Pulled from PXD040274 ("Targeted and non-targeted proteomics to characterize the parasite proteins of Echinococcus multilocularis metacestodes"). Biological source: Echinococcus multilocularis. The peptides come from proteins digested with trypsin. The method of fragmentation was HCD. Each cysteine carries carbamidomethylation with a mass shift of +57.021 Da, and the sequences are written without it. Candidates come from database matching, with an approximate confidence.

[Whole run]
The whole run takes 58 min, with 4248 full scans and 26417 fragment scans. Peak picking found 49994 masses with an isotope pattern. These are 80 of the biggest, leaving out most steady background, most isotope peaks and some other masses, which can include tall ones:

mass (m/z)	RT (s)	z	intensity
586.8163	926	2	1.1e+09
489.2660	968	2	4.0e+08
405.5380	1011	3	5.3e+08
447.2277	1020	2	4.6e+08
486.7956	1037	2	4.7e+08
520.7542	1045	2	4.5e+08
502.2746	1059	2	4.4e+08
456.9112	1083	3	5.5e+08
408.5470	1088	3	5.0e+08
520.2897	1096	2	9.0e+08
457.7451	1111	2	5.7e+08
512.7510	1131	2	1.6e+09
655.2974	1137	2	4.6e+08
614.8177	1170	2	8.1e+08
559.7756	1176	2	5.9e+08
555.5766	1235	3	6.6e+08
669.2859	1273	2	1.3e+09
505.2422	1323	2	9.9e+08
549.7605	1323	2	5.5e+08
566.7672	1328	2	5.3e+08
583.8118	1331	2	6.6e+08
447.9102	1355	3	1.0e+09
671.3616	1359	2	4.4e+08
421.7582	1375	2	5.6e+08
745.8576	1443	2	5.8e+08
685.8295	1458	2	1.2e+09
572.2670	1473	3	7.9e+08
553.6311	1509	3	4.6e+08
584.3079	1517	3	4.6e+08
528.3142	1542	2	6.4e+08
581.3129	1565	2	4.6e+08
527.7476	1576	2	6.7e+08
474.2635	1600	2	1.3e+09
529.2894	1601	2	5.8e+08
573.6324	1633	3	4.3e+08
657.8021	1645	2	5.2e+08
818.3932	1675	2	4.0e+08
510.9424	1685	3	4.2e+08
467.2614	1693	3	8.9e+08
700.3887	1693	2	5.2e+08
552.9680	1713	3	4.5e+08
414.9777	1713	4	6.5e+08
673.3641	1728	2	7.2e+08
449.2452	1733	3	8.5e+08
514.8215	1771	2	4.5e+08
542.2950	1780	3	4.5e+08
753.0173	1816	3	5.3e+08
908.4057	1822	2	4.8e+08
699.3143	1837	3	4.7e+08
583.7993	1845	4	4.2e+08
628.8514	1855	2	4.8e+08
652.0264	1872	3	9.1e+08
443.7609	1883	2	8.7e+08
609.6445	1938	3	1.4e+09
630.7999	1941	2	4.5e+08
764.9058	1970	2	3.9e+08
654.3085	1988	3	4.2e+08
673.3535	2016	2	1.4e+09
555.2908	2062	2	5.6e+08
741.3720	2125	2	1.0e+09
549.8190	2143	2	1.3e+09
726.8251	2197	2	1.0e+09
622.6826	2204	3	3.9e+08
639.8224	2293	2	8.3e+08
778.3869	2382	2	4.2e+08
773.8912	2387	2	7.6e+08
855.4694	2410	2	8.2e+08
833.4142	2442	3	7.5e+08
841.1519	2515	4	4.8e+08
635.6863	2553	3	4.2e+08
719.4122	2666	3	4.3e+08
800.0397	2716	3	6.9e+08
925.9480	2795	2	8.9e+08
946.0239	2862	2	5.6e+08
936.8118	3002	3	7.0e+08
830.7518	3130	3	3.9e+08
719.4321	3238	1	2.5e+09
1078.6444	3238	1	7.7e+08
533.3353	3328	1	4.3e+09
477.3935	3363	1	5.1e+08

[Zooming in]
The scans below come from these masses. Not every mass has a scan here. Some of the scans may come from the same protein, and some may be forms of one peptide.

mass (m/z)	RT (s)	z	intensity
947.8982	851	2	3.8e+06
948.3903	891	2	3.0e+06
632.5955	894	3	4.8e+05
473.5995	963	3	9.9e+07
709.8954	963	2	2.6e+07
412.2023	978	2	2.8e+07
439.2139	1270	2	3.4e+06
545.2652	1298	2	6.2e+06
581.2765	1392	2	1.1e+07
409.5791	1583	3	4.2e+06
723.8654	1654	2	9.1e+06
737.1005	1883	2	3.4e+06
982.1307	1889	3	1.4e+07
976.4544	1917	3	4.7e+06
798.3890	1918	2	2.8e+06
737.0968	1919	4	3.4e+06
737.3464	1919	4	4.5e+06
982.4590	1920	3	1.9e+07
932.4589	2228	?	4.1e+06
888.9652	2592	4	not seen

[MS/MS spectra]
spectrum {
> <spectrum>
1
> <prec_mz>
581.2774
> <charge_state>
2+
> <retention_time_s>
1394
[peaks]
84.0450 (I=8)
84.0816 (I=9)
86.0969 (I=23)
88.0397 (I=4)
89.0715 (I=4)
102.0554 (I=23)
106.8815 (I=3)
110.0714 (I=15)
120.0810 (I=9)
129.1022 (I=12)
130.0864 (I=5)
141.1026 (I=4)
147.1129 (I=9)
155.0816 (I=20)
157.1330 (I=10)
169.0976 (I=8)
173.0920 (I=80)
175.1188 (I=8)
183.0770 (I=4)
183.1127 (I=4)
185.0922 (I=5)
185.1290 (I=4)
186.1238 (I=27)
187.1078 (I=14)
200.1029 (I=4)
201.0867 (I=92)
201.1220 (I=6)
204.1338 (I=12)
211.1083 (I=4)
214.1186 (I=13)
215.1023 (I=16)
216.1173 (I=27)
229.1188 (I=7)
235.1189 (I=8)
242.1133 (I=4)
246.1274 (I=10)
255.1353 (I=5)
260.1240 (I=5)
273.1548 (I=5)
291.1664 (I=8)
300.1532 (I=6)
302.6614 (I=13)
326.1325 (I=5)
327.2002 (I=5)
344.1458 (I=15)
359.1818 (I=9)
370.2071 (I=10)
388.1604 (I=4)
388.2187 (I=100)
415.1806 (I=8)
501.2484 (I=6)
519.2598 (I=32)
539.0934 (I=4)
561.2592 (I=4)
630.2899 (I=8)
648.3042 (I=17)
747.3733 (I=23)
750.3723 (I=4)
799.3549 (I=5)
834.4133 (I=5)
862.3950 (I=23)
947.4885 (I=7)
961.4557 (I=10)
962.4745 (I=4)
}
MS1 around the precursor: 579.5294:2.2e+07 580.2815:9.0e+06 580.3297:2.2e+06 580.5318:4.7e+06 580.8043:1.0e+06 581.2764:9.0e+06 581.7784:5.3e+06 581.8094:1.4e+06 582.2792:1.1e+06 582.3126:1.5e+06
Fragment assignments:
m/z 84.0450: imm(E-H2O)
m/z 84.0816: imm(K-NH3)
m/z 88.0397: imm(D)
m/z 102.0554: imm(E)
m/z 129.1022: y1-H2O
m/z 130.0864: y1-NH3
m/z 147.1129: y1
m/z 173.0920: a2
m/z 183.0770: b2-H2O
m/z 185.0922: internal-PS
m/z 186.1238: y2-H2O
m/z 187.1078: y2-NH3
m/z 201.0867: b2
m/z 201.1220: internal-EV-CO
m/z 204.1338: y2
m/z 211.1083: internal-EV-H2O
m/z 215.1023: internal-VD
m/z 229.1188: internal-EV
m/z 242.1133: internal-PSG
m/z 273.1548: y3-H2O
m/z 291.1664: y3
m/z 300.1532: b3
m/z 326.1325: internal-EVD-H2O
m/z 344.1458: internal-EVD
m/z 370.2071: y4-H2O
m/z 388.2187: y4
m/z 415.1806: b4
m/z 501.2484: y5-H2O
m/z 519.2598: y5
m/z 630.2899: y6-H2O
m/z 648.3042: y6
m/z 747.3733: y7
m/z 862.3950: y8
m/z 961.4557: y9
Peptide call: AEVDVEMPSGK 99%

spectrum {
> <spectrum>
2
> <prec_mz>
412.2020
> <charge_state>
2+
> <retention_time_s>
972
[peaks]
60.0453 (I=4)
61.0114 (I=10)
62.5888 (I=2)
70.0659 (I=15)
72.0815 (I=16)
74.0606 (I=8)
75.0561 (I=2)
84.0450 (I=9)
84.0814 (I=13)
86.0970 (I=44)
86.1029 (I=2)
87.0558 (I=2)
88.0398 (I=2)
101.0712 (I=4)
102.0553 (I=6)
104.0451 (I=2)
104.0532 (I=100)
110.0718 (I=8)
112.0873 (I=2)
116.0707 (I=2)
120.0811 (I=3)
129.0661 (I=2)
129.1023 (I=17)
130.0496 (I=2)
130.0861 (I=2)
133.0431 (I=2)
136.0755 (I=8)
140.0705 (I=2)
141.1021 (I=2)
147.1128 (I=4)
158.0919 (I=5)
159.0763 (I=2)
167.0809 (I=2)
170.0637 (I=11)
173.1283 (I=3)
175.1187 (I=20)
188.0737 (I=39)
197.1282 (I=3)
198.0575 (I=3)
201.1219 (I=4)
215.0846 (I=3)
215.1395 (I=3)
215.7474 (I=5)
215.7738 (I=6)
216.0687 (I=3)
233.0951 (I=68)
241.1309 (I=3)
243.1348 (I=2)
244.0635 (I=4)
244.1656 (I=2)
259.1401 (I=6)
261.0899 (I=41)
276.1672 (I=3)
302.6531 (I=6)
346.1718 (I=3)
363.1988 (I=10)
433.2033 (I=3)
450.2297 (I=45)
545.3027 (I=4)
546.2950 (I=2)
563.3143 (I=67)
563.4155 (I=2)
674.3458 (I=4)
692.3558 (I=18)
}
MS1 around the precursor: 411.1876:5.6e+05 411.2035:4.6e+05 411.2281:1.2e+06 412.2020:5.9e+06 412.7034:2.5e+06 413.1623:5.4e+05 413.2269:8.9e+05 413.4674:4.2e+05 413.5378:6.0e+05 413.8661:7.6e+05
Fragment assignments:
m/z 60.0453: imm(S)
m/z 74.0606: imm(T)
m/z 84.0450: imm(E-H2O)
m/z 86.0970: imm(L/I)
m/z 102.0553: imm(E)
m/z 104.0532: imm(M)
m/z 112.0873: imm(R-NH3)
m/z 158.0919: y1-NH3
m/z 173.1283: internal-LS-CO
m/z 175.1187: y1
m/z 201.1219: internal-LS
m/z 215.1395: internal-EL-CO
m/z 233.0951: a2
m/z 243.1348: internal-EL
m/z 259.1401: y2-NH3
m/z 261.0899: b2
m/z 276.1672: y2
m/z 346.1718: y3-NH3
m/z 363.1988: y3
m/z 433.2033: y4-NH3
m/z 450.2297: y4
m/z 545.3027: y5-H2O
m/z 563.3143: y5
m/z 674.3458: y6-H2O
m/z 692.3558: y6
Peptide call: MELSSTR 99%

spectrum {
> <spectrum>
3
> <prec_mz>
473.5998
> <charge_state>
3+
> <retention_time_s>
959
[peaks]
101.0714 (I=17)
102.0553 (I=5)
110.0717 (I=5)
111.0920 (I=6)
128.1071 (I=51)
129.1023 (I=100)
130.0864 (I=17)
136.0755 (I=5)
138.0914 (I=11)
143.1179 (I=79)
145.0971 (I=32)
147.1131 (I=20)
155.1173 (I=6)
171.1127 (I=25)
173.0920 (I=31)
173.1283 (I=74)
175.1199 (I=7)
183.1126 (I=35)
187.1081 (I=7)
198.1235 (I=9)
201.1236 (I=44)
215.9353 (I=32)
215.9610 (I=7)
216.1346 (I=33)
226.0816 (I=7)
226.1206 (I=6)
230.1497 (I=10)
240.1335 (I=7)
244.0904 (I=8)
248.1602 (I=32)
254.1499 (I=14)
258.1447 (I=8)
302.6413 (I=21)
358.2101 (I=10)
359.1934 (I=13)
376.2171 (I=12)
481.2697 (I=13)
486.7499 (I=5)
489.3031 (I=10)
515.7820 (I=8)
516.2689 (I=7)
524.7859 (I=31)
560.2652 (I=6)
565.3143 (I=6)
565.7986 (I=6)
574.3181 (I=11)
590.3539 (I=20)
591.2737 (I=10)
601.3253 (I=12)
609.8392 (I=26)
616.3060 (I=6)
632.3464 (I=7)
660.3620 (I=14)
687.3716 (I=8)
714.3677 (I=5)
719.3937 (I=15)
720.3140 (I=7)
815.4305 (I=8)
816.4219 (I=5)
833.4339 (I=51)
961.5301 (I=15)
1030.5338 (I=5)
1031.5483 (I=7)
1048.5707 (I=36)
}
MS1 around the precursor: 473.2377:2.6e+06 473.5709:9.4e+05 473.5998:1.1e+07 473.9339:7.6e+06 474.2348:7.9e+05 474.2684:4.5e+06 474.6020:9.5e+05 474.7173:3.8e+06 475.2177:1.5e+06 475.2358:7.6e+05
Fragment assignments:
m/z 101.0714: imm(Q)
m/z 102.0553: imm(E)
m/z 129.1023: y1-H2O
m/z 130.0864: y1-NH3
m/z 143.1179: internal-AV-CO
m/z 145.0971: internal-TA-CO
m/z 147.1131: y1
m/z 171.1127: internal-AV
m/z 173.0920: internal-TA
m/z 173.1283: a2
m/z 183.1126: b2-H2O
m/z 187.1081: internal-VS
m/z 198.1235: internal-SK-H2O
m/z 201.1236: b2
m/z 216.1346: internal-SK
m/z 226.0816: internal-NE-H2O
m/z 230.1497: y2-H2O
m/z 240.1335: internal-AVS-H2O
m/z 244.0904: internal-NE
m/z 248.1602: y2
m/z 254.1499: b3-H2O
m/z 258.1447: internal-AVS
m/z 358.2101: y3-H2O
m/z 359.1934: y3-NH3
m/z 376.2171: y3
m/z 481.2697: y8^2
m/z 489.3031: y4
m/z 515.7820: y9-H2O^2
m/z 516.2689: y9-NH3^2
m/z 524.7859: y9^2
m/z 565.3143: y10-H2O^2
m/z 574.3181: y10^2
m/z 590.3539: y5
m/z 601.3253: y11-NH3^2
m/z 609.8392: y11^2
m/z 660.3620: y12^2
m/z 719.3937: y6
m/z 815.4305: y7-H2O
m/z 833.4339: y7
m/z 961.5301: y8
m/z 1048.5707: y9
Peptide call: VTAVSKNETLQTK 99%

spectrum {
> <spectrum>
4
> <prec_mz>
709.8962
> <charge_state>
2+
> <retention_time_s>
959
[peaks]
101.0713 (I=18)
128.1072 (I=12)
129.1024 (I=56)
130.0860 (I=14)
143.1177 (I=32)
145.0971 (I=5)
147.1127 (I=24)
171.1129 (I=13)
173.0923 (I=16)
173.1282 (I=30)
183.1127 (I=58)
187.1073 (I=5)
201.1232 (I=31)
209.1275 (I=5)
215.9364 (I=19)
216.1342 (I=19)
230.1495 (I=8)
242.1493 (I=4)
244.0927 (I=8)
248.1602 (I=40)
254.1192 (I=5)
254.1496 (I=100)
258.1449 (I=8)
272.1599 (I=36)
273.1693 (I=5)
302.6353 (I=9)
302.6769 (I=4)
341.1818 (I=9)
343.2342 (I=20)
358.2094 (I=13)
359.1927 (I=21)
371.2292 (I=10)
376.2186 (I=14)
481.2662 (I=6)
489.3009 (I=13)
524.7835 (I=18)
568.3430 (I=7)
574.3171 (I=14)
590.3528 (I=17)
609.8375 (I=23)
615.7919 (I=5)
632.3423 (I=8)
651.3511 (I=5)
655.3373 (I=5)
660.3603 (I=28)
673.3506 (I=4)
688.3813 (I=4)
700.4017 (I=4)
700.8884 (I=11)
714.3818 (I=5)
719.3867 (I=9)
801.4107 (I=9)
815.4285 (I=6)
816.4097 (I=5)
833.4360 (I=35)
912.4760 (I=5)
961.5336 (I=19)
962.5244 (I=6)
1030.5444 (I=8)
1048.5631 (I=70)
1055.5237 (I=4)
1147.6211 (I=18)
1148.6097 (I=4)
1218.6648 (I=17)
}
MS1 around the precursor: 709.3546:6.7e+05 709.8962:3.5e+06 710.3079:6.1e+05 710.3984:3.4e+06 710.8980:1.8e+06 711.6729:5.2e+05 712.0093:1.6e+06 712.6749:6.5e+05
The same neutral mass as scan 3, at another charge and at about the same time. Recurring here: that scan's y7, y8, y8^2, y9, y9^2, y10^2, y11^2 and y12^2.
Fragment assignments:
m/z 101.0713: imm(Q)
m/z 129.1024: y1-H2O
m/z 130.0860: y1-NH3
m/z 143.1177: internal-AV-CO
m/z 145.0971: internal-TA-CO
m/z 147.1127: y1
m/z 171.1129: internal-AV
m/z 173.0923: internal-TA
m/z 173.1282: a2
m/z 183.1127: b2-H2O
m/z 187.1073: internal-VS
m/z 201.1232: b2
m/z 216.1342: internal-SK
m/z 230.1495: y2-H2O
m/z 242.1493: internal-LQ
m/z 244.0927: internal-NE
m/z 248.1602: y2
m/z 254.1496: b3-H2O
m/z 258.1449: internal-AVS
m/z 272.1599: b3
m/z 343.2342: a4
m/z 358.2094: y3-H2O
m/z 359.1927: y3-NH3
m/z 371.2292: b4
m/z 376.2186: y3
m/z 481.2662: y8^2
m/z 489.3009: y4
m/z 524.7835: y9^2
m/z 568.3430: b6-H2O
m/z 574.3171: y10^2
m/z 590.3528: y5
m/z 609.8375: y11^2
m/z 651.3511: y12-H2O^2
m/z 660.3603: y12^2
m/z 700.4017: b7
m/z 700.8884: prec-H2O^2
m/z 719.3867: y6
m/z 815.4285: y7-H2O
m/z 816.4097: y7-NH3
m/z 833.4360: y7
m/z 912.4760: b9-H2O
m/z 961.5336: y8
m/z 1030.5444: y9-H2O
m/z 1048.5631: y9
m/z 1147.6211: y10
m/z 1218.6648: y11
Peptide call: VTAVSKNETLQTK 99%

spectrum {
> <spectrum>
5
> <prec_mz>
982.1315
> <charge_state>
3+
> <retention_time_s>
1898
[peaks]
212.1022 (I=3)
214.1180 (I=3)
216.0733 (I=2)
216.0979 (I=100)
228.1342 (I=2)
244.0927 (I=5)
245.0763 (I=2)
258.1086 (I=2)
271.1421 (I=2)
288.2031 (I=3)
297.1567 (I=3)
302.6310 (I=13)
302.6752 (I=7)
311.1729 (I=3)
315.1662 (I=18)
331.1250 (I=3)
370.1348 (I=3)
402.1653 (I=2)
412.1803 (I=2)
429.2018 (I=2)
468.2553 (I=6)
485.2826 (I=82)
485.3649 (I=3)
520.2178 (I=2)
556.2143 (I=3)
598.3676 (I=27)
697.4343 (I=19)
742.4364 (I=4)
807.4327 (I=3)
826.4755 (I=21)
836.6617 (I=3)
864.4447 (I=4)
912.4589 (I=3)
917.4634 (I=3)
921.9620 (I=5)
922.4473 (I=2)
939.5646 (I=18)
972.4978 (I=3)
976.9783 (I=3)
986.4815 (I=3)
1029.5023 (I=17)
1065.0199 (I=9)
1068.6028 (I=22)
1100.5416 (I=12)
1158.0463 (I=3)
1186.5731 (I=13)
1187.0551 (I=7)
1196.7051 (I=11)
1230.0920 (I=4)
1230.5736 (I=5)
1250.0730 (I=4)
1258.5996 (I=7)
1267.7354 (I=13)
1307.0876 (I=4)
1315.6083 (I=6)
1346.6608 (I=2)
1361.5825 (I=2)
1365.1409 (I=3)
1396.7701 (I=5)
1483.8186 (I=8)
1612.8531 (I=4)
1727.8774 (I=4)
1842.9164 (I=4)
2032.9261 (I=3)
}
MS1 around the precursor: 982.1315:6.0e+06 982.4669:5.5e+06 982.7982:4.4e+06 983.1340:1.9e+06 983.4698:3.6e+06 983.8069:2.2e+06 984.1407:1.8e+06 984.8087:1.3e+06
Fragment assignments:
m/z 212.1022: internal-PN
m/z 214.1180: internal-VN
m/z 216.0979: b2
m/z 228.1342: internal-QV
m/z 244.0927: internal-QD
m/z 245.0763: internal-DE
m/z 258.1086: internal-DAA
m/z 271.1421: internal-VNG
m/z 297.1567: b3-H2O
m/z 311.1729: internal-PNV
m/z 315.1662: b3
m/z 331.1250: internal-SQD
m/z 412.1803: b4-NH3
m/z 429.2018: b4
m/z 468.2553: y4-NH3
m/z 485.2826: y4
m/z 598.3676: y5
m/z 697.4343: y6
m/z 826.4755: y7
m/z 864.4447: y15^2
m/z 921.9620: y16^2
m/z 939.5646: y8
m/z 976.9783: y17-H2O^2
m/z 1029.5023: y18^2
m/z 1065.0199: y19^2
m/z 1068.6028: y9
m/z 1100.5416: y20^2
m/z 1158.0463: y21^2
m/z 1186.5731: y22^2
m/z 1196.7051: y10
m/z 1230.0920: y23^2
m/z 1230.5736: b24^2
m/z 1250.0730: y24-NH3^2
m/z 1258.5996: y24^2
m/z 1267.7354: y11
m/z 1307.0876: y25-NH3^2
m/z 1315.6083: y25^2
m/z 1365.1409: y26^2
m/z 1396.7701: y12
m/z 1483.8186: y13
m/z 1612.8531: y14
m/z 1727.8774: y15
m/z 1842.9164: y16
Peptide call: SQVNGSGDAASQDDESEAKELEVIPNVR 99%

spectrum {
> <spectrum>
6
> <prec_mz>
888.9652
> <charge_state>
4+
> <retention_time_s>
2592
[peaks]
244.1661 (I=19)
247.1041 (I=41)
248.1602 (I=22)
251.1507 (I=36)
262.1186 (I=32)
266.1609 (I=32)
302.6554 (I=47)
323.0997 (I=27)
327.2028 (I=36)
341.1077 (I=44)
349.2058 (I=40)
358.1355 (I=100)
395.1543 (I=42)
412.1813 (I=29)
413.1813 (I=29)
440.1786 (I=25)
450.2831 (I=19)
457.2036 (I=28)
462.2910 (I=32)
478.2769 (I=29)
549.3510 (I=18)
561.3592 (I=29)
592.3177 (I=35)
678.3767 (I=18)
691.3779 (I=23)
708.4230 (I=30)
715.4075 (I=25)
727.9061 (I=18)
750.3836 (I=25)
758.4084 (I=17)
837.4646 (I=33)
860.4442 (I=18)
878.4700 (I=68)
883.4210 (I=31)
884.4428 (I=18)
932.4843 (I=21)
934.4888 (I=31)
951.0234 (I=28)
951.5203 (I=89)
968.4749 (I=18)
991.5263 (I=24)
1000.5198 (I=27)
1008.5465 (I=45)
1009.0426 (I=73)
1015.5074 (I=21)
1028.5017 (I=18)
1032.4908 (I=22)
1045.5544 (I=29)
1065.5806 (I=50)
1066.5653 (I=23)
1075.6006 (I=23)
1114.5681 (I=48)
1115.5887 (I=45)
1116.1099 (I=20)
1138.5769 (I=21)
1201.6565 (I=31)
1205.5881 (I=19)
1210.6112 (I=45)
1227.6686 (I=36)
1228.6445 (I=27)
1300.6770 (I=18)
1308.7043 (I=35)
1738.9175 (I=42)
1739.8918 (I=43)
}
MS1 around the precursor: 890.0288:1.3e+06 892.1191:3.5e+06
Fragment assignments: -
Peptide call: none found

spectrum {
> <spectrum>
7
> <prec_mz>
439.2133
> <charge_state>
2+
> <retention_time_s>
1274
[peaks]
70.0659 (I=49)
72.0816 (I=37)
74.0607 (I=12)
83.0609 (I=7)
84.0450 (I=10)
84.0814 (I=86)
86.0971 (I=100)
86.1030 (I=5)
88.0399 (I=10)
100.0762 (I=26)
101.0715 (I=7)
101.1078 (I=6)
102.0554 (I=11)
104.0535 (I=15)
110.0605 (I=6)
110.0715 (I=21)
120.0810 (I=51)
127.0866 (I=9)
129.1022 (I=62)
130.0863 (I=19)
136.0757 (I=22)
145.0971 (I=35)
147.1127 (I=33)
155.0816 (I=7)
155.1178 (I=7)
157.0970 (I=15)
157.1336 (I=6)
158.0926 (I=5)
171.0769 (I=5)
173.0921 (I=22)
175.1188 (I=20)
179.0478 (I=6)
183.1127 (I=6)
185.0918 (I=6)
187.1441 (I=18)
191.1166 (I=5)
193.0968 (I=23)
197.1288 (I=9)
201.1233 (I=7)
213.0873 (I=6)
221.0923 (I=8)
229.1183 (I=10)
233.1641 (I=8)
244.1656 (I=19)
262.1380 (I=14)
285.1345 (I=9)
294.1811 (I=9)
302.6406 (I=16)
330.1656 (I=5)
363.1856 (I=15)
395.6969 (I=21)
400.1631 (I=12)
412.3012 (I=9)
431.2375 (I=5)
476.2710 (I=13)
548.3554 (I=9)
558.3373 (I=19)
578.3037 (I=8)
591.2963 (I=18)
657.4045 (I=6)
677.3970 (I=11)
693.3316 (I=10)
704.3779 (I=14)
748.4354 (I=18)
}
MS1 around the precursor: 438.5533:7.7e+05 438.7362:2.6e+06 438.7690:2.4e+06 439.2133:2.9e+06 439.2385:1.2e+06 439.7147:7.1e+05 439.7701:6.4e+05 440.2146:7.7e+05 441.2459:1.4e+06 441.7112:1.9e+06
Fragment assignments:
m/z 70.0659: imm(P)
m/z 84.0814: imm(K-NH3)
m/z 88.0399: imm(D)
m/z 101.1078: imm(K)
m/z 110.0715: imm(H)
m/z 120.0810: imm(F)
m/z 129.1022: y1-H2O
m/z 130.0863: y1-NH3
m/z 147.1127: y1
m/z 157.0970: a2
m/z 185.0918: b2
m/z 294.1811: y2
m/z 395.6969: y6^2
m/z 400.1631: internal-DFH
m/z 431.2375: y3
m/z 578.3037: y4
m/z 693.3316: y5
Peptide call: SPDFHFK 99%
Likely also present: ATLDLTDK (2+, m/z 438.74): b2 173.0921, y2 262.1380, y3 363.1856, y4 476.2710, y5 591.2963, y6 704.3779

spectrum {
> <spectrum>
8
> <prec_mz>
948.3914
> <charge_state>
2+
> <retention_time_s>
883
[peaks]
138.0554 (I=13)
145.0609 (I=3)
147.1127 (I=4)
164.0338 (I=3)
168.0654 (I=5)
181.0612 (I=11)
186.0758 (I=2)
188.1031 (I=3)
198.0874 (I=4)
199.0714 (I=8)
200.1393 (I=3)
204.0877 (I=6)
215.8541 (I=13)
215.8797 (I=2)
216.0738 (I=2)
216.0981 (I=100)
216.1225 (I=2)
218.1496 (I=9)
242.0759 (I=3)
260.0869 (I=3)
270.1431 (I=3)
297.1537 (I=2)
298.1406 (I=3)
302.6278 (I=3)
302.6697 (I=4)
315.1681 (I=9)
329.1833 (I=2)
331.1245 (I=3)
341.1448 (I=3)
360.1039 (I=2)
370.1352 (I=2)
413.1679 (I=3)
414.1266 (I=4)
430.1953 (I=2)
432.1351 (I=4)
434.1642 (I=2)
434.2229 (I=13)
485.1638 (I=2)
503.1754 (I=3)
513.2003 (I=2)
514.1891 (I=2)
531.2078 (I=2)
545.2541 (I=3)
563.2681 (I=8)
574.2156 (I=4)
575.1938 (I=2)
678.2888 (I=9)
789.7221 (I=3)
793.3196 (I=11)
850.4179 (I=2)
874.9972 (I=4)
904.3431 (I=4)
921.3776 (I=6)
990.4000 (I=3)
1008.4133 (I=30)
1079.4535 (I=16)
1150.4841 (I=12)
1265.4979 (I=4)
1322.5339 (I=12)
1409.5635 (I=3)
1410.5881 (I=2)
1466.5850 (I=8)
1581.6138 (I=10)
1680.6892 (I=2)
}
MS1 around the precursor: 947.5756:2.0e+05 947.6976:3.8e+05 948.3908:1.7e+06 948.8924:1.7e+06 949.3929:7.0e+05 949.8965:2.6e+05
Fragment assignments:
m/z 145.0609: internal-GS
m/z 147.1127: y1
m/z 188.1031: a2
m/z 198.0874: b2-H2O
m/z 199.0714: b2-NH3
m/z 200.1393: y2-H2O
m/z 216.0981: b2
m/z 218.1496: y2
m/z 242.0759: internal-N(deam)GS-H2O
m/z 260.0869: internal-N(deam)GS
m/z 297.1537: b3-H2O
m/z 298.1406: b3-NH3
m/z 315.1681: b3
m/z 329.1833: y3-H2O
m/z 331.1245: internal-SQD
m/z 360.1039: internal-DDE
m/z 413.1679: b4-NH3
m/z 430.1953: b4
m/z 434.2229: y4
m/z 545.2541: y5-H2O
m/z 563.2681: y5
m/z 678.2888: y6
m/z 793.3196: y7
m/z 904.3431: y8-NH3
m/z 921.3776: y8
m/z 990.4000: y9-H2O
m/z 1008.4133: y9
m/z 1079.4535: y10
m/z 1150.4841: y11
m/z 1322.5339: y13
m/z 1409.5635: y14
m/z 1466.5850: y15
m/z 1581.6138: y16
m/z 1680.6892: y17
Peptide call: SQVN(deam)GSGDAASQDDESEAK 99%

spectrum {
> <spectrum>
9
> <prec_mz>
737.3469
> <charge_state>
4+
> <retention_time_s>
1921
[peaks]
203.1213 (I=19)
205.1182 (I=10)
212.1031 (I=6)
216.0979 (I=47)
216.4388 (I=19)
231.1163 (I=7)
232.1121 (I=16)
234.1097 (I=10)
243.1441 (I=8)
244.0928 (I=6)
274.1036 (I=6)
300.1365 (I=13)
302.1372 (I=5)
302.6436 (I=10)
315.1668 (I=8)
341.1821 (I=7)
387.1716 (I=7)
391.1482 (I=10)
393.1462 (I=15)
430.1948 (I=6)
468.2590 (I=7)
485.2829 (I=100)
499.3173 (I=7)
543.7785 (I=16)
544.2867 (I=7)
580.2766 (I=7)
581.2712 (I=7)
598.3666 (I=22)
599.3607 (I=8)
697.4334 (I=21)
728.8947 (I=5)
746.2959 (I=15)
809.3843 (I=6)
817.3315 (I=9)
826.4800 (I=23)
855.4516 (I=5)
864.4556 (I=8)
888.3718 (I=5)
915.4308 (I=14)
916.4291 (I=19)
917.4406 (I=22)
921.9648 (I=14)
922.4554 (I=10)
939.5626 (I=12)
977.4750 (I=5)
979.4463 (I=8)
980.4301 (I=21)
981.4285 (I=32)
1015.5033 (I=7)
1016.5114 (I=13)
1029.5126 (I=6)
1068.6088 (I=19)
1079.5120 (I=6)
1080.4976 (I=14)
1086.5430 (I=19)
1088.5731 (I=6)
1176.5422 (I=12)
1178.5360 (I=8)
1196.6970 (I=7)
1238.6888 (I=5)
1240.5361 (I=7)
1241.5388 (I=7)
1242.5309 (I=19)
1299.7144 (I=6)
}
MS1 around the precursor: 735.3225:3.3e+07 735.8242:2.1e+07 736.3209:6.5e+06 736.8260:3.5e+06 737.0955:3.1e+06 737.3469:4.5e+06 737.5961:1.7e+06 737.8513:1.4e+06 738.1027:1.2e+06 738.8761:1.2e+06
Fragment assignments:
m/z 212.1031: internal-PN
m/z 216.0979: b2
m/z 243.1441: y4^2
m/z 244.0928: internal-QD
m/z 315.1668: b3
m/z 430.1948: b4
m/z 468.2590: y4-NH3
m/z 485.2829: y4
m/z 598.3666: y5
m/z 697.4334: y6
m/z 746.2959: b8
m/z 817.3315: b9
m/z 826.4800: y7
m/z 864.4556: y15^2
m/z 888.3718: b10
m/z 921.9648: y16^2
m/z 939.5626: y8
m/z 977.4750: y17-NH3^2
m/z 1029.5126: y18^2
m/z 1068.6088: y9
m/z 1196.6970: y10
Peptide call: SQVN(deam)GSGDAASQDDESEAKELEVIPNVR picked at isotope +1 90%

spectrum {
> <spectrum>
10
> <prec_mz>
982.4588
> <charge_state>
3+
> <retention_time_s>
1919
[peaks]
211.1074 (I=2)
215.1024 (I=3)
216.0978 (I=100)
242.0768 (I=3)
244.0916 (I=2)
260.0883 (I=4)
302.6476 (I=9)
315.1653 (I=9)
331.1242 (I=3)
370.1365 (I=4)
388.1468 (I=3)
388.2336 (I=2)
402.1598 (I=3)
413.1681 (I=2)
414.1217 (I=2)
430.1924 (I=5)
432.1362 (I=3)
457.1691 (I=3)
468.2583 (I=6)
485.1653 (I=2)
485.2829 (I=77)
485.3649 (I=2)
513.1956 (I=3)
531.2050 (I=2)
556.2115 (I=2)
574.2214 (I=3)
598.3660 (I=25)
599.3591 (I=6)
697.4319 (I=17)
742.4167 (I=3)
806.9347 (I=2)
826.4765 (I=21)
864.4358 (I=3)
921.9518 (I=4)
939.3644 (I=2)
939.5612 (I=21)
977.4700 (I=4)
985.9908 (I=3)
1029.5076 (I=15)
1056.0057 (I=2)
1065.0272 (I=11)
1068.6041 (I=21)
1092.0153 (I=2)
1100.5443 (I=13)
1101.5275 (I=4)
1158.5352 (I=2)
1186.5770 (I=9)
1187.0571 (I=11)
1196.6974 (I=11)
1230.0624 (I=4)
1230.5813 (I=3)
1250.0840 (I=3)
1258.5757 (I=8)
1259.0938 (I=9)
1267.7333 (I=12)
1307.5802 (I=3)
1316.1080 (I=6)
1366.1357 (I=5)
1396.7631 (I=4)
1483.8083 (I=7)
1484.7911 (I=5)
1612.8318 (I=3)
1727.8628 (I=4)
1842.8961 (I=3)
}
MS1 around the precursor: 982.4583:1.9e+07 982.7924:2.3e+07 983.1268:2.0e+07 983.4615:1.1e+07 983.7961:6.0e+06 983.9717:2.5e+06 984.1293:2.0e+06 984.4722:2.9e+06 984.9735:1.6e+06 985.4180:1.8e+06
Relative to scan 5, this peptide measures about 0.98 Da heavier. The peaks in common include that scan's y15^2, y16, y16^2, y18^2, y19^2, y20^2, y22^2 and y24^2. Shifted by that mass, divided by the ion's charge: that scan's b4 to 430.1924, y25^2 to 1316.1080.
Fragment assignments:
m/z 215.1024: internal-VN(deam)
m/z 216.0978: b2
m/z 242.0768: internal-N(deam)GS-H2O
m/z 244.0916: internal-QD
m/z 260.0883: internal-N(deam)GS
m/z 315.1653: b3
m/z 331.1242: internal-SQD
m/z 388.2336: y3
m/z 402.1598: internal-ASQD
m/z 413.1681: b4-NH3
m/z 430.1924: b4
m/z 468.2583: y4-NH3
m/z 485.2829: y4
m/z 598.3660: y5
m/z 697.4319: y6
m/z 742.4167: y13^2
m/z 806.9347: y14^2
m/z 826.4765: y7
m/z 864.4358: y15^2
m/z 921.9518: y16^2
m/z 939.5612: y8
m/z 977.4700: y17-NH3^2
m/z 985.9908: y17^2
m/z 1029.5076: y18^2
m/z 1056.0057: y19-H2O^2
m/z 1065.0272: y19^2
m/z 1068.6041: y9
m/z 1092.0153: y20-NH3^2
m/z 1100.5443: y20^2
m/z 1186.5770: y22^2
m/z 1196.6974: y10
m/z 1230.0624: y23^2
m/z 1250.0840: y24-NH3^2
m/z 1258.5757: y24^2
m/z 1267.7333: y11
m/z 1307.5802: y25-NH3^2
m/z 1316.1080: y25^2
m/z 1396.7631: y12
m/z 1483.8083: y13
m/z 1612.8318: y14
m/z 1727.8628: y15
m/z 1842.8961: y16
Peptide call: SQVN(deam)GSGDAASQDDESEAKELEVIPNVR 98%

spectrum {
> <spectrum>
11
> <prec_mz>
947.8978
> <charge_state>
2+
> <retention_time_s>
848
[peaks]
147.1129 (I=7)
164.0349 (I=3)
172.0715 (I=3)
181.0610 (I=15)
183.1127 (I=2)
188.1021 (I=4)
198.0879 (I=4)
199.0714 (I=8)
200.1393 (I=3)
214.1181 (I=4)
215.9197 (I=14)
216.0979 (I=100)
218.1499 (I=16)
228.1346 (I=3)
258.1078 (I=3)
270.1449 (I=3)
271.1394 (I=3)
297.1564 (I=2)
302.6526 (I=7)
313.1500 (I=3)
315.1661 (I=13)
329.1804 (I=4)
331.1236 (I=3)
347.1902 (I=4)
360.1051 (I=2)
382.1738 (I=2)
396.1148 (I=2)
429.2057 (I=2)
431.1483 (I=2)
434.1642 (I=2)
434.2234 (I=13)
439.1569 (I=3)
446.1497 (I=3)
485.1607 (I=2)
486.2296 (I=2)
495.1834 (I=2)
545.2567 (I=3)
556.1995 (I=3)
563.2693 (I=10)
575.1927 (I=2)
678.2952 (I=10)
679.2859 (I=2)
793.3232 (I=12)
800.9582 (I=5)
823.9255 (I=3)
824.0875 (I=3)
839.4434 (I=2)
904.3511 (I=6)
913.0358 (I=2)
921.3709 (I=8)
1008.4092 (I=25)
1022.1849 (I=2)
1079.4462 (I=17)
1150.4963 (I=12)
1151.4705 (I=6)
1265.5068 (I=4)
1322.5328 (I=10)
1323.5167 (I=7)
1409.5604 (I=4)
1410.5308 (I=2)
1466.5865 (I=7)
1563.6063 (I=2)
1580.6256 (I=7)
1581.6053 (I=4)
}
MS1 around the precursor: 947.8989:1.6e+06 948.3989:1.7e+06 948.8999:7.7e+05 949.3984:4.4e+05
Relative to scan 8, this peptide measures about 0.99 Da lighter. Shared peaks include scan 8's y7, y8, y9, y10, y11, y13, y14 and y15. Moved by the same mass: scan 8's b4 to 429.2057, y16 to 1580.6256.
Fragment assignments:
m/z 147.1129: y1
m/z 172.0715: internal-NG
m/z 188.1021: a2
m/z 198.0879: b2-H2O
m/z 199.0714: b2-NH3
m/z 200.1393: y2-H2O
m/z 214.1181: internal-VN
m/z 216.0979: b2
m/z 218.1499: y2
m/z 228.1346: internal-QV
m/z 258.1078: internal-DAA
m/z 271.1394: internal-VNG
m/z 297.1564: b3-H2O
m/z 315.1661: b3
m/z 329.1804: y3-H2O
m/z 331.1236: internal-SQD
m/z 347.1902: y3
m/z 360.1051: internal-DDE
m/z 429.2057: b4
m/z 434.2234: y4
m/z 446.1497: internal-SQDD
m/z 486.2296: b5
m/z 545.2567: y5-H2O
m/z 563.2693: y5
m/z 678.2952: y6
m/z 793.3232: y7
m/z 904.3511: y8-NH3
m/z 921.3709: y8
m/z 1008.4092: y9
m/z 1079.4462: y10
m/z 1150.4963: y11
m/z 1265.5068: y12
m/z 1322.5328: y13
m/z 1409.5604: y14
m/z 1466.5865: y15
m/z 1563.6063: y16-NH3
m/z 1580.6256: y16
Peptide call: SQVNGSGDAASQDDESEAK 99%

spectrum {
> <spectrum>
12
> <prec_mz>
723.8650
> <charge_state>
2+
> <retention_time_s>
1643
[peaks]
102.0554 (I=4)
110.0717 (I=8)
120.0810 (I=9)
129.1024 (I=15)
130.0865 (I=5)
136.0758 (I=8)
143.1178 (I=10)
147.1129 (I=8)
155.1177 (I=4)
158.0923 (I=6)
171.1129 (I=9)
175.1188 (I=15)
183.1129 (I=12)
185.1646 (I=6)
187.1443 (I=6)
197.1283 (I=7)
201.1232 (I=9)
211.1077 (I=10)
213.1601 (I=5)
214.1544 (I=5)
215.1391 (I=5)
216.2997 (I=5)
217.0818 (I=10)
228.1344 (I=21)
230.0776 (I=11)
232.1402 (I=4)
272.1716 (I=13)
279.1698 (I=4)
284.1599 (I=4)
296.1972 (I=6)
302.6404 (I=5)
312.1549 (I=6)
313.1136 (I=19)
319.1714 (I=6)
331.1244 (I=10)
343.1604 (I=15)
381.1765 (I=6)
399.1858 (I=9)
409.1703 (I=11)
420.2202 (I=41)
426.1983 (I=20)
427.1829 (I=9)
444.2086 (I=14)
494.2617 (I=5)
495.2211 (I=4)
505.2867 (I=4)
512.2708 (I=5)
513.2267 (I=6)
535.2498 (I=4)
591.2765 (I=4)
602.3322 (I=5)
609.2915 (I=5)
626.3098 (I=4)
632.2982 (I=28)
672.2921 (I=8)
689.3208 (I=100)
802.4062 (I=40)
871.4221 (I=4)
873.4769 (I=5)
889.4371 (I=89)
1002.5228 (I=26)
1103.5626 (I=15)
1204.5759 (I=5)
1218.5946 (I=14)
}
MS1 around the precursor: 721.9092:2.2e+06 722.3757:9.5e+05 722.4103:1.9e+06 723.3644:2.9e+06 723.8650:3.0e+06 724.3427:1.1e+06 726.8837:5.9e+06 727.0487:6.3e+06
Fragment assignments:
m/z 143.1178: internal-LG-CO
m/z 158.0923: y1-NH3
m/z 171.1129: internal-LG
m/z 175.1188: y1
m/z 183.1129: internal-LS-H2O
m/z 187.1443: internal-TL-CO
m/z 197.1283: internal-TL-H2O
m/z 201.1232: internal-LS
m/z 211.1077: b2-NH3
m/z 215.1391: internal-TL
m/z 217.0818: internal-DT
m/z 228.1344: b2
m/z 230.0776: internal-ND
m/z 232.1402: y2
m/z 313.1136: internal-NDT-H2O
m/z 319.1714: y3
m/z 331.1244: internal-NDT
m/z 343.1604: b3
m/z 420.2202: y4
m/z 426.1983: b4-H2O
m/z 427.1829: b4-NH3
m/z 444.2086: b4
m/z 535.2498: y5
m/z 626.3098: b6-H2O
m/z 632.2982: y6
m/z 672.2921: y7-NH3
m/z 689.3208: y7
m/z 802.4062: y8
m/z 871.4221: y9-H2O
m/z 889.4371: y9
m/z 1002.5228: y10
m/z 1103.5626: y11
m/z 1218.5946: y12
Peptide call: LNDTLSLGPDTSGR picked at isotope +1 99%

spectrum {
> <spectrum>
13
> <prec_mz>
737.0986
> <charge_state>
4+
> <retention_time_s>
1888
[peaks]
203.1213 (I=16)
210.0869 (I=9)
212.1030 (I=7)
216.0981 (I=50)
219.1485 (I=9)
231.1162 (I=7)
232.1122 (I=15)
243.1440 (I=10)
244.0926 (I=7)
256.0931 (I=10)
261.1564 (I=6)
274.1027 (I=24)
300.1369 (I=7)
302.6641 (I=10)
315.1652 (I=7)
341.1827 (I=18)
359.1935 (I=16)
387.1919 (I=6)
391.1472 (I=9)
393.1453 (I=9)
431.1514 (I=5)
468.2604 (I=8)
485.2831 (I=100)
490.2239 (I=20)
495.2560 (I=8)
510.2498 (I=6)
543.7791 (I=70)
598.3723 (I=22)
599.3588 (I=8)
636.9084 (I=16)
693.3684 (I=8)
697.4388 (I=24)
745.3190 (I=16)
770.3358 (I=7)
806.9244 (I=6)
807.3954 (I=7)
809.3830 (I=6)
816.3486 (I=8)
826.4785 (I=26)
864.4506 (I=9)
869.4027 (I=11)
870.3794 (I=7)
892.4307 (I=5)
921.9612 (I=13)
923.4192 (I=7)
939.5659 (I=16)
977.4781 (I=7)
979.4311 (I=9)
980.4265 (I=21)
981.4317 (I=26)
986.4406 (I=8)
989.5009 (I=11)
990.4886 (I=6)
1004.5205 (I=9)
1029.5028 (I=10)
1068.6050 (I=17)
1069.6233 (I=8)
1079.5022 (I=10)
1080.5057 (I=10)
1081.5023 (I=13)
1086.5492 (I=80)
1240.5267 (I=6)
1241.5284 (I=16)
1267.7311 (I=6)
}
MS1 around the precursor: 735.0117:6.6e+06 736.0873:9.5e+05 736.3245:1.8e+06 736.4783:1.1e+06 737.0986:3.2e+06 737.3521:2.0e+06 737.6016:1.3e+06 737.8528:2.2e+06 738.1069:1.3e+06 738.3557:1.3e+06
Fragment assignments:
m/z 216.0981: b2
m/z 243.1440: y4^2
m/z 244.0926: internal-GDA
m/z 315.1652: b3
m/z 468.2604: y4-NH3
m/z 485.2831: y4
m/z 598.3723: y5
m/z 697.4388: y6
m/z 745.3190: b8
m/z 806.9244: y14^2
m/z 816.3486: b9
m/z 826.4785: y7
m/z 864.4506: y15^2
m/z 921.9612: y16^2
m/z 939.5659: y8
m/z 977.4781: y17-NH3^2
m/z 1029.5028: y18^2
m/z 1068.6050: y9
m/z 1267.7311: y11
Peptide call: SQVNGSGDAASQDDESEAKELEVIPNVR picked at isotope +1 95%

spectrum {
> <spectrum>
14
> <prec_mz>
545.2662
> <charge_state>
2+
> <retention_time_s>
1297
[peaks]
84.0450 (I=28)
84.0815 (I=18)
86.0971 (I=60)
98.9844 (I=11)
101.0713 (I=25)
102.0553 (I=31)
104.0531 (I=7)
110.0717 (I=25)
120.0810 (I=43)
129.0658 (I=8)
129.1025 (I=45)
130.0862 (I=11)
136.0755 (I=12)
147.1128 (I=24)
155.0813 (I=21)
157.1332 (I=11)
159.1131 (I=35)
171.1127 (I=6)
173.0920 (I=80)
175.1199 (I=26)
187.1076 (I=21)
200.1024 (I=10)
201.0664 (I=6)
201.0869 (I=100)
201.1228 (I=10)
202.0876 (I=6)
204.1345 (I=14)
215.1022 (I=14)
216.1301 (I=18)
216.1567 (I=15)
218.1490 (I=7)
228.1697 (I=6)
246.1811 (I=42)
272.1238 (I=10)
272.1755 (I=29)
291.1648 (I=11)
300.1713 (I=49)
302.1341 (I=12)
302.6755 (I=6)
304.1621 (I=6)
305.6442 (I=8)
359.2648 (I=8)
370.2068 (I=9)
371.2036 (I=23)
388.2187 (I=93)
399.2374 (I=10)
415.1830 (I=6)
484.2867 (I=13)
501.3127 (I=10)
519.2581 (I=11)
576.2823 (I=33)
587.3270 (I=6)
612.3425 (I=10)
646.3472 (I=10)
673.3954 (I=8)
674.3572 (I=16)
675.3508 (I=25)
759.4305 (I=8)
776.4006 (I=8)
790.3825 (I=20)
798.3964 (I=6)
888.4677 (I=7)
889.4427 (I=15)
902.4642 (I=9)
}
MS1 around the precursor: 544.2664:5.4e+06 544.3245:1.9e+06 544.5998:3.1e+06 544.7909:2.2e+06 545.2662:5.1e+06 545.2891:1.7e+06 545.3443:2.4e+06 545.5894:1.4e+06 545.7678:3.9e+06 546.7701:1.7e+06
Fragment assignments:
m/z 84.0450: imm(E-H2O)
m/z 84.0815: imm(K-NH3)
m/z 102.0553: imm(E)
m/z 104.0531: imm(M)
m/z 129.1025: y1-H2O
m/z 130.0862: y1-NH3
m/z 147.1128: y1
m/z 173.0920: a2
m/z 187.1076: y2-NH3
m/z 201.0869: b2
m/z 204.1345: y2
m/z 272.1238: internal-DVG
m/z 291.1648: y3
m/z 370.2068: y4-H2O
m/z 388.2187: y4
m/z 415.1830: b4
m/z 519.2581: y5
m/z 576.2823: y6
m/z 675.3508: y7
m/z 790.3825: y8
m/z 889.4427: y9
Peptide call: AEVDVGMPSGK 99%

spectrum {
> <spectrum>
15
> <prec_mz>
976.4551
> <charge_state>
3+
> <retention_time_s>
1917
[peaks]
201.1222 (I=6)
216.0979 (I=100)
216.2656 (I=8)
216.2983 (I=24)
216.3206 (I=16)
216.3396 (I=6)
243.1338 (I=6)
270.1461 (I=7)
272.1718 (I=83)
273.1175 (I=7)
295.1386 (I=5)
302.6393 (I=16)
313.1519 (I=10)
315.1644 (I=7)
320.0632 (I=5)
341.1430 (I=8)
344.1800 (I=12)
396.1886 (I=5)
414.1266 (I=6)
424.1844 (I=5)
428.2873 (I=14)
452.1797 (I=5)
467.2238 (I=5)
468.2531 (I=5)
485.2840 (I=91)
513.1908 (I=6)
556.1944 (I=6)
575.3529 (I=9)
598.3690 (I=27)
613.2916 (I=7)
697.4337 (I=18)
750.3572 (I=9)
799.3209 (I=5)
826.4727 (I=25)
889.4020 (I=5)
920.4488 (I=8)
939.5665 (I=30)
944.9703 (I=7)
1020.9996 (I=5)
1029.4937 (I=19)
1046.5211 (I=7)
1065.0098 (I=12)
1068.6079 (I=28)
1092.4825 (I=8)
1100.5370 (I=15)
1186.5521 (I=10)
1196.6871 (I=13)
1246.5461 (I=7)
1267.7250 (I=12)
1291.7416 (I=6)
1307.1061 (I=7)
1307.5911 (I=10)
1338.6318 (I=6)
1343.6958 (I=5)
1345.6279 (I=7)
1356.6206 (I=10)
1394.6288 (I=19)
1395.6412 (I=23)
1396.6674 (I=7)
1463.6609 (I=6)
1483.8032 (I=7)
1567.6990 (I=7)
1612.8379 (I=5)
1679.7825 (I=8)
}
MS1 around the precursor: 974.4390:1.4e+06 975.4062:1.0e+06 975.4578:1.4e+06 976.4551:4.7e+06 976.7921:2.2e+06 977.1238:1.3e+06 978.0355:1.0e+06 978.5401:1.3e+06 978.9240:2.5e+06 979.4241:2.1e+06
Relative to scan 5, this peptide measures about 17.03 Da lighter. The peaks in common include that scan's y10, y11, y13, y14, y18^2, y19^2, y20^2 and y22^2. Moved by the same mass, divided by the ion's charge: that scan's y25^2 to 1307.1061, y26^2 to 1356.6206.
Fragment assignments:
m/z 216.0979: b2
m/z 243.1338: internal-EL
m/z 315.1644: b3
m/z 341.1430: internal-VN(-nh3)GS
m/z 452.1797: b5-NH3
m/z 468.2531: y4-NH3
m/z 485.2840: y4
m/z 598.3690: y5
m/z 697.4337: y6
m/z 799.3209: b9
m/z 826.4727: y7
m/z 939.5665: y8
m/z 1020.9996: y18-NH3^2
m/z 1029.4937: y18^2
m/z 1065.0098: y19^2
m/z 1068.6079: y9
m/z 1100.5370: y20^2
m/z 1186.5521: y22^2
m/z 1196.6871: y10
m/z 1267.7250: y11
m/z 1307.1061: y25^2
m/z 1356.6206: y26^2
m/z 1483.8032: y13
m/z 1612.8379: y14
Peptide call: SQVN(-nh3)GSGDAASQDDESEAKELEVIPNVR 70%

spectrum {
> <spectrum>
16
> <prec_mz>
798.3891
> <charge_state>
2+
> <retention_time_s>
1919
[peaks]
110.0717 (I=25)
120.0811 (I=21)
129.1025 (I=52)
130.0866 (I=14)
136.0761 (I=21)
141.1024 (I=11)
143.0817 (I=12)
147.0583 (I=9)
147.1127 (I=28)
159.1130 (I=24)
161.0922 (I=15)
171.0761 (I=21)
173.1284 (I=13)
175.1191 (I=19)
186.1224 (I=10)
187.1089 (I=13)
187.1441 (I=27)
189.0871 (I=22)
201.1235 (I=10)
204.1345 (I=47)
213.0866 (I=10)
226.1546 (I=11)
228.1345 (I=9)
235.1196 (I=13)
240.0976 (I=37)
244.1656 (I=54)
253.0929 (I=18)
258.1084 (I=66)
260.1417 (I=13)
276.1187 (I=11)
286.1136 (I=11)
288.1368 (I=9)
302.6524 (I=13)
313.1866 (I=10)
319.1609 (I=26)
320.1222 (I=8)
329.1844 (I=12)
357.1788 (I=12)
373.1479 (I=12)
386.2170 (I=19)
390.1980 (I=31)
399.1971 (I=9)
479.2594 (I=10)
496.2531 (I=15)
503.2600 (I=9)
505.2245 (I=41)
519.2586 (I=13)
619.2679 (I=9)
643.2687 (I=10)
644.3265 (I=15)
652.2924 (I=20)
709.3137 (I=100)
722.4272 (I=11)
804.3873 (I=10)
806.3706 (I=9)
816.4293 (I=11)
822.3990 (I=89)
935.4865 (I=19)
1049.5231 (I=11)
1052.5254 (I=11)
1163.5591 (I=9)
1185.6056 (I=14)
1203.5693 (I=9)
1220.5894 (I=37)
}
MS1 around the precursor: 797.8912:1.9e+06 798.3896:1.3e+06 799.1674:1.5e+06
Fragment assignments:
m/z 120.0811: imm(F)
m/z 129.1025: y1-H2O
m/z 130.0866: y1-NH3
m/z 147.1127: y1
m/z 161.0922: a2
m/z 171.0761: b2-H2O
m/z 186.1224: y2-H2O
m/z 187.1089: y2-NH3
m/z 189.0871: b2
m/z 204.1345: y2
m/z 228.1345: internal-NI
m/z 258.1084: b3-H2O
m/z 276.1187: b3
m/z 286.1136: internal-GNN
m/z 319.1609: y3
m/z 320.1222: internal-GFD
m/z 357.1788: b4-H2O
m/z 390.1980: y4
m/z 399.1971: internal-GNNI
m/z 505.2245: y5
m/z 643.2687: b7-NH3
m/z 652.2924: y6
m/z 709.3137: y7
m/z 804.3873: y8-H2O
m/z 822.3990: y8
m/z 935.4865: y9
m/z 1049.5231: y10
m/z 1163.5591: y11
m/z 1203.5693: y12-NH3
m/z 1220.5894: y12
Peptide call: TSSVGNNILGFDADGK picked at isotope +1 99%

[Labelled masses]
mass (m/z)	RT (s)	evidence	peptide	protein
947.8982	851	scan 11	SQVNGSGDAASQDDESEAK	elp
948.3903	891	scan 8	SQVN(deam)GSGDAASQDDESEAK	elp
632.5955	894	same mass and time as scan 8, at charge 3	SQVN(deam)GSGDAASQDDESEAK	elp
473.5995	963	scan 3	VTAVSKNETLQTK	elp
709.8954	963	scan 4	VTAVSKNETLQTK	elp
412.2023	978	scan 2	MELSSTR	elp
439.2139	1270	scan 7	SPDFHFK	Protein AHNAK2 (A0A068YCK1)
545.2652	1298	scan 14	AEVDVGMPSGK	Protein AHNAK2 (A0A068YCK1)
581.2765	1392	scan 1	AEVDVEMPSGK	Protein AHNAK2 (A0A068YCK1)
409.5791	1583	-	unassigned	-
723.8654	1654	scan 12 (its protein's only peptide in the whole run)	LNDTLSLGPDTSGR picked at isotope +1	GTP binding protein 1 (A0A068YFI4) (rests on one peptide)
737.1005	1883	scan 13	SQVNGSGDAASQDDESEAKELEVIPNVR picked at isotope +1	elp
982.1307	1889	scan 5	SQVNGSGDAASQDDESEAKELEVIPNVR	elp
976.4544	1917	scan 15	SQVN(-nh3)GSGDAASQDDESEAKELEVIPNVR (uncertain)	elp, if the peptide is right
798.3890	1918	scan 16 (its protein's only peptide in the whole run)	TSSVGNNILGFDADGK picked at isotope +1	GTP binding protein 1 (A0A068YFI4) (rests on one peptide)
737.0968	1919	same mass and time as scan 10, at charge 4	SQVN(deam)GSGDAASQDDESEAKELEVIPNVR	elp
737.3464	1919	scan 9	SQVN(deam)GSGDAASQDDESEAKELEVIPNVR picked at isotope +1	elp
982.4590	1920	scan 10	SQVN(deam)GSGDAASQDDESEAKELEVIPNVR	elp
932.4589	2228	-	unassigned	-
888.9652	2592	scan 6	unassigned	-

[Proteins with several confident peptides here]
- Scans 1, 7 and 14: 3 peptides of Protein AHNAK2 (EmuJ_000760400, A0A068YCK1). These scans cover residues 777-787, 796-802 and 1293-1303 of its 1975 residues.
- Scans 2, 3, 4, 5, 8, 9, 10, 11 and 13: 4 peptides of Antigen II/3 (elp, Q05768). These scans cover residues 457-484, 491-503 and 509-515 of its 559 residues. Scan 15 may belong here too.
- Scans 12 and 16: 2 peptides of GTP binding protein 1 (EmuJ_001129300, A0A068YFI4). These scans cover residues 249-264 and 487-500 of its 682 residues.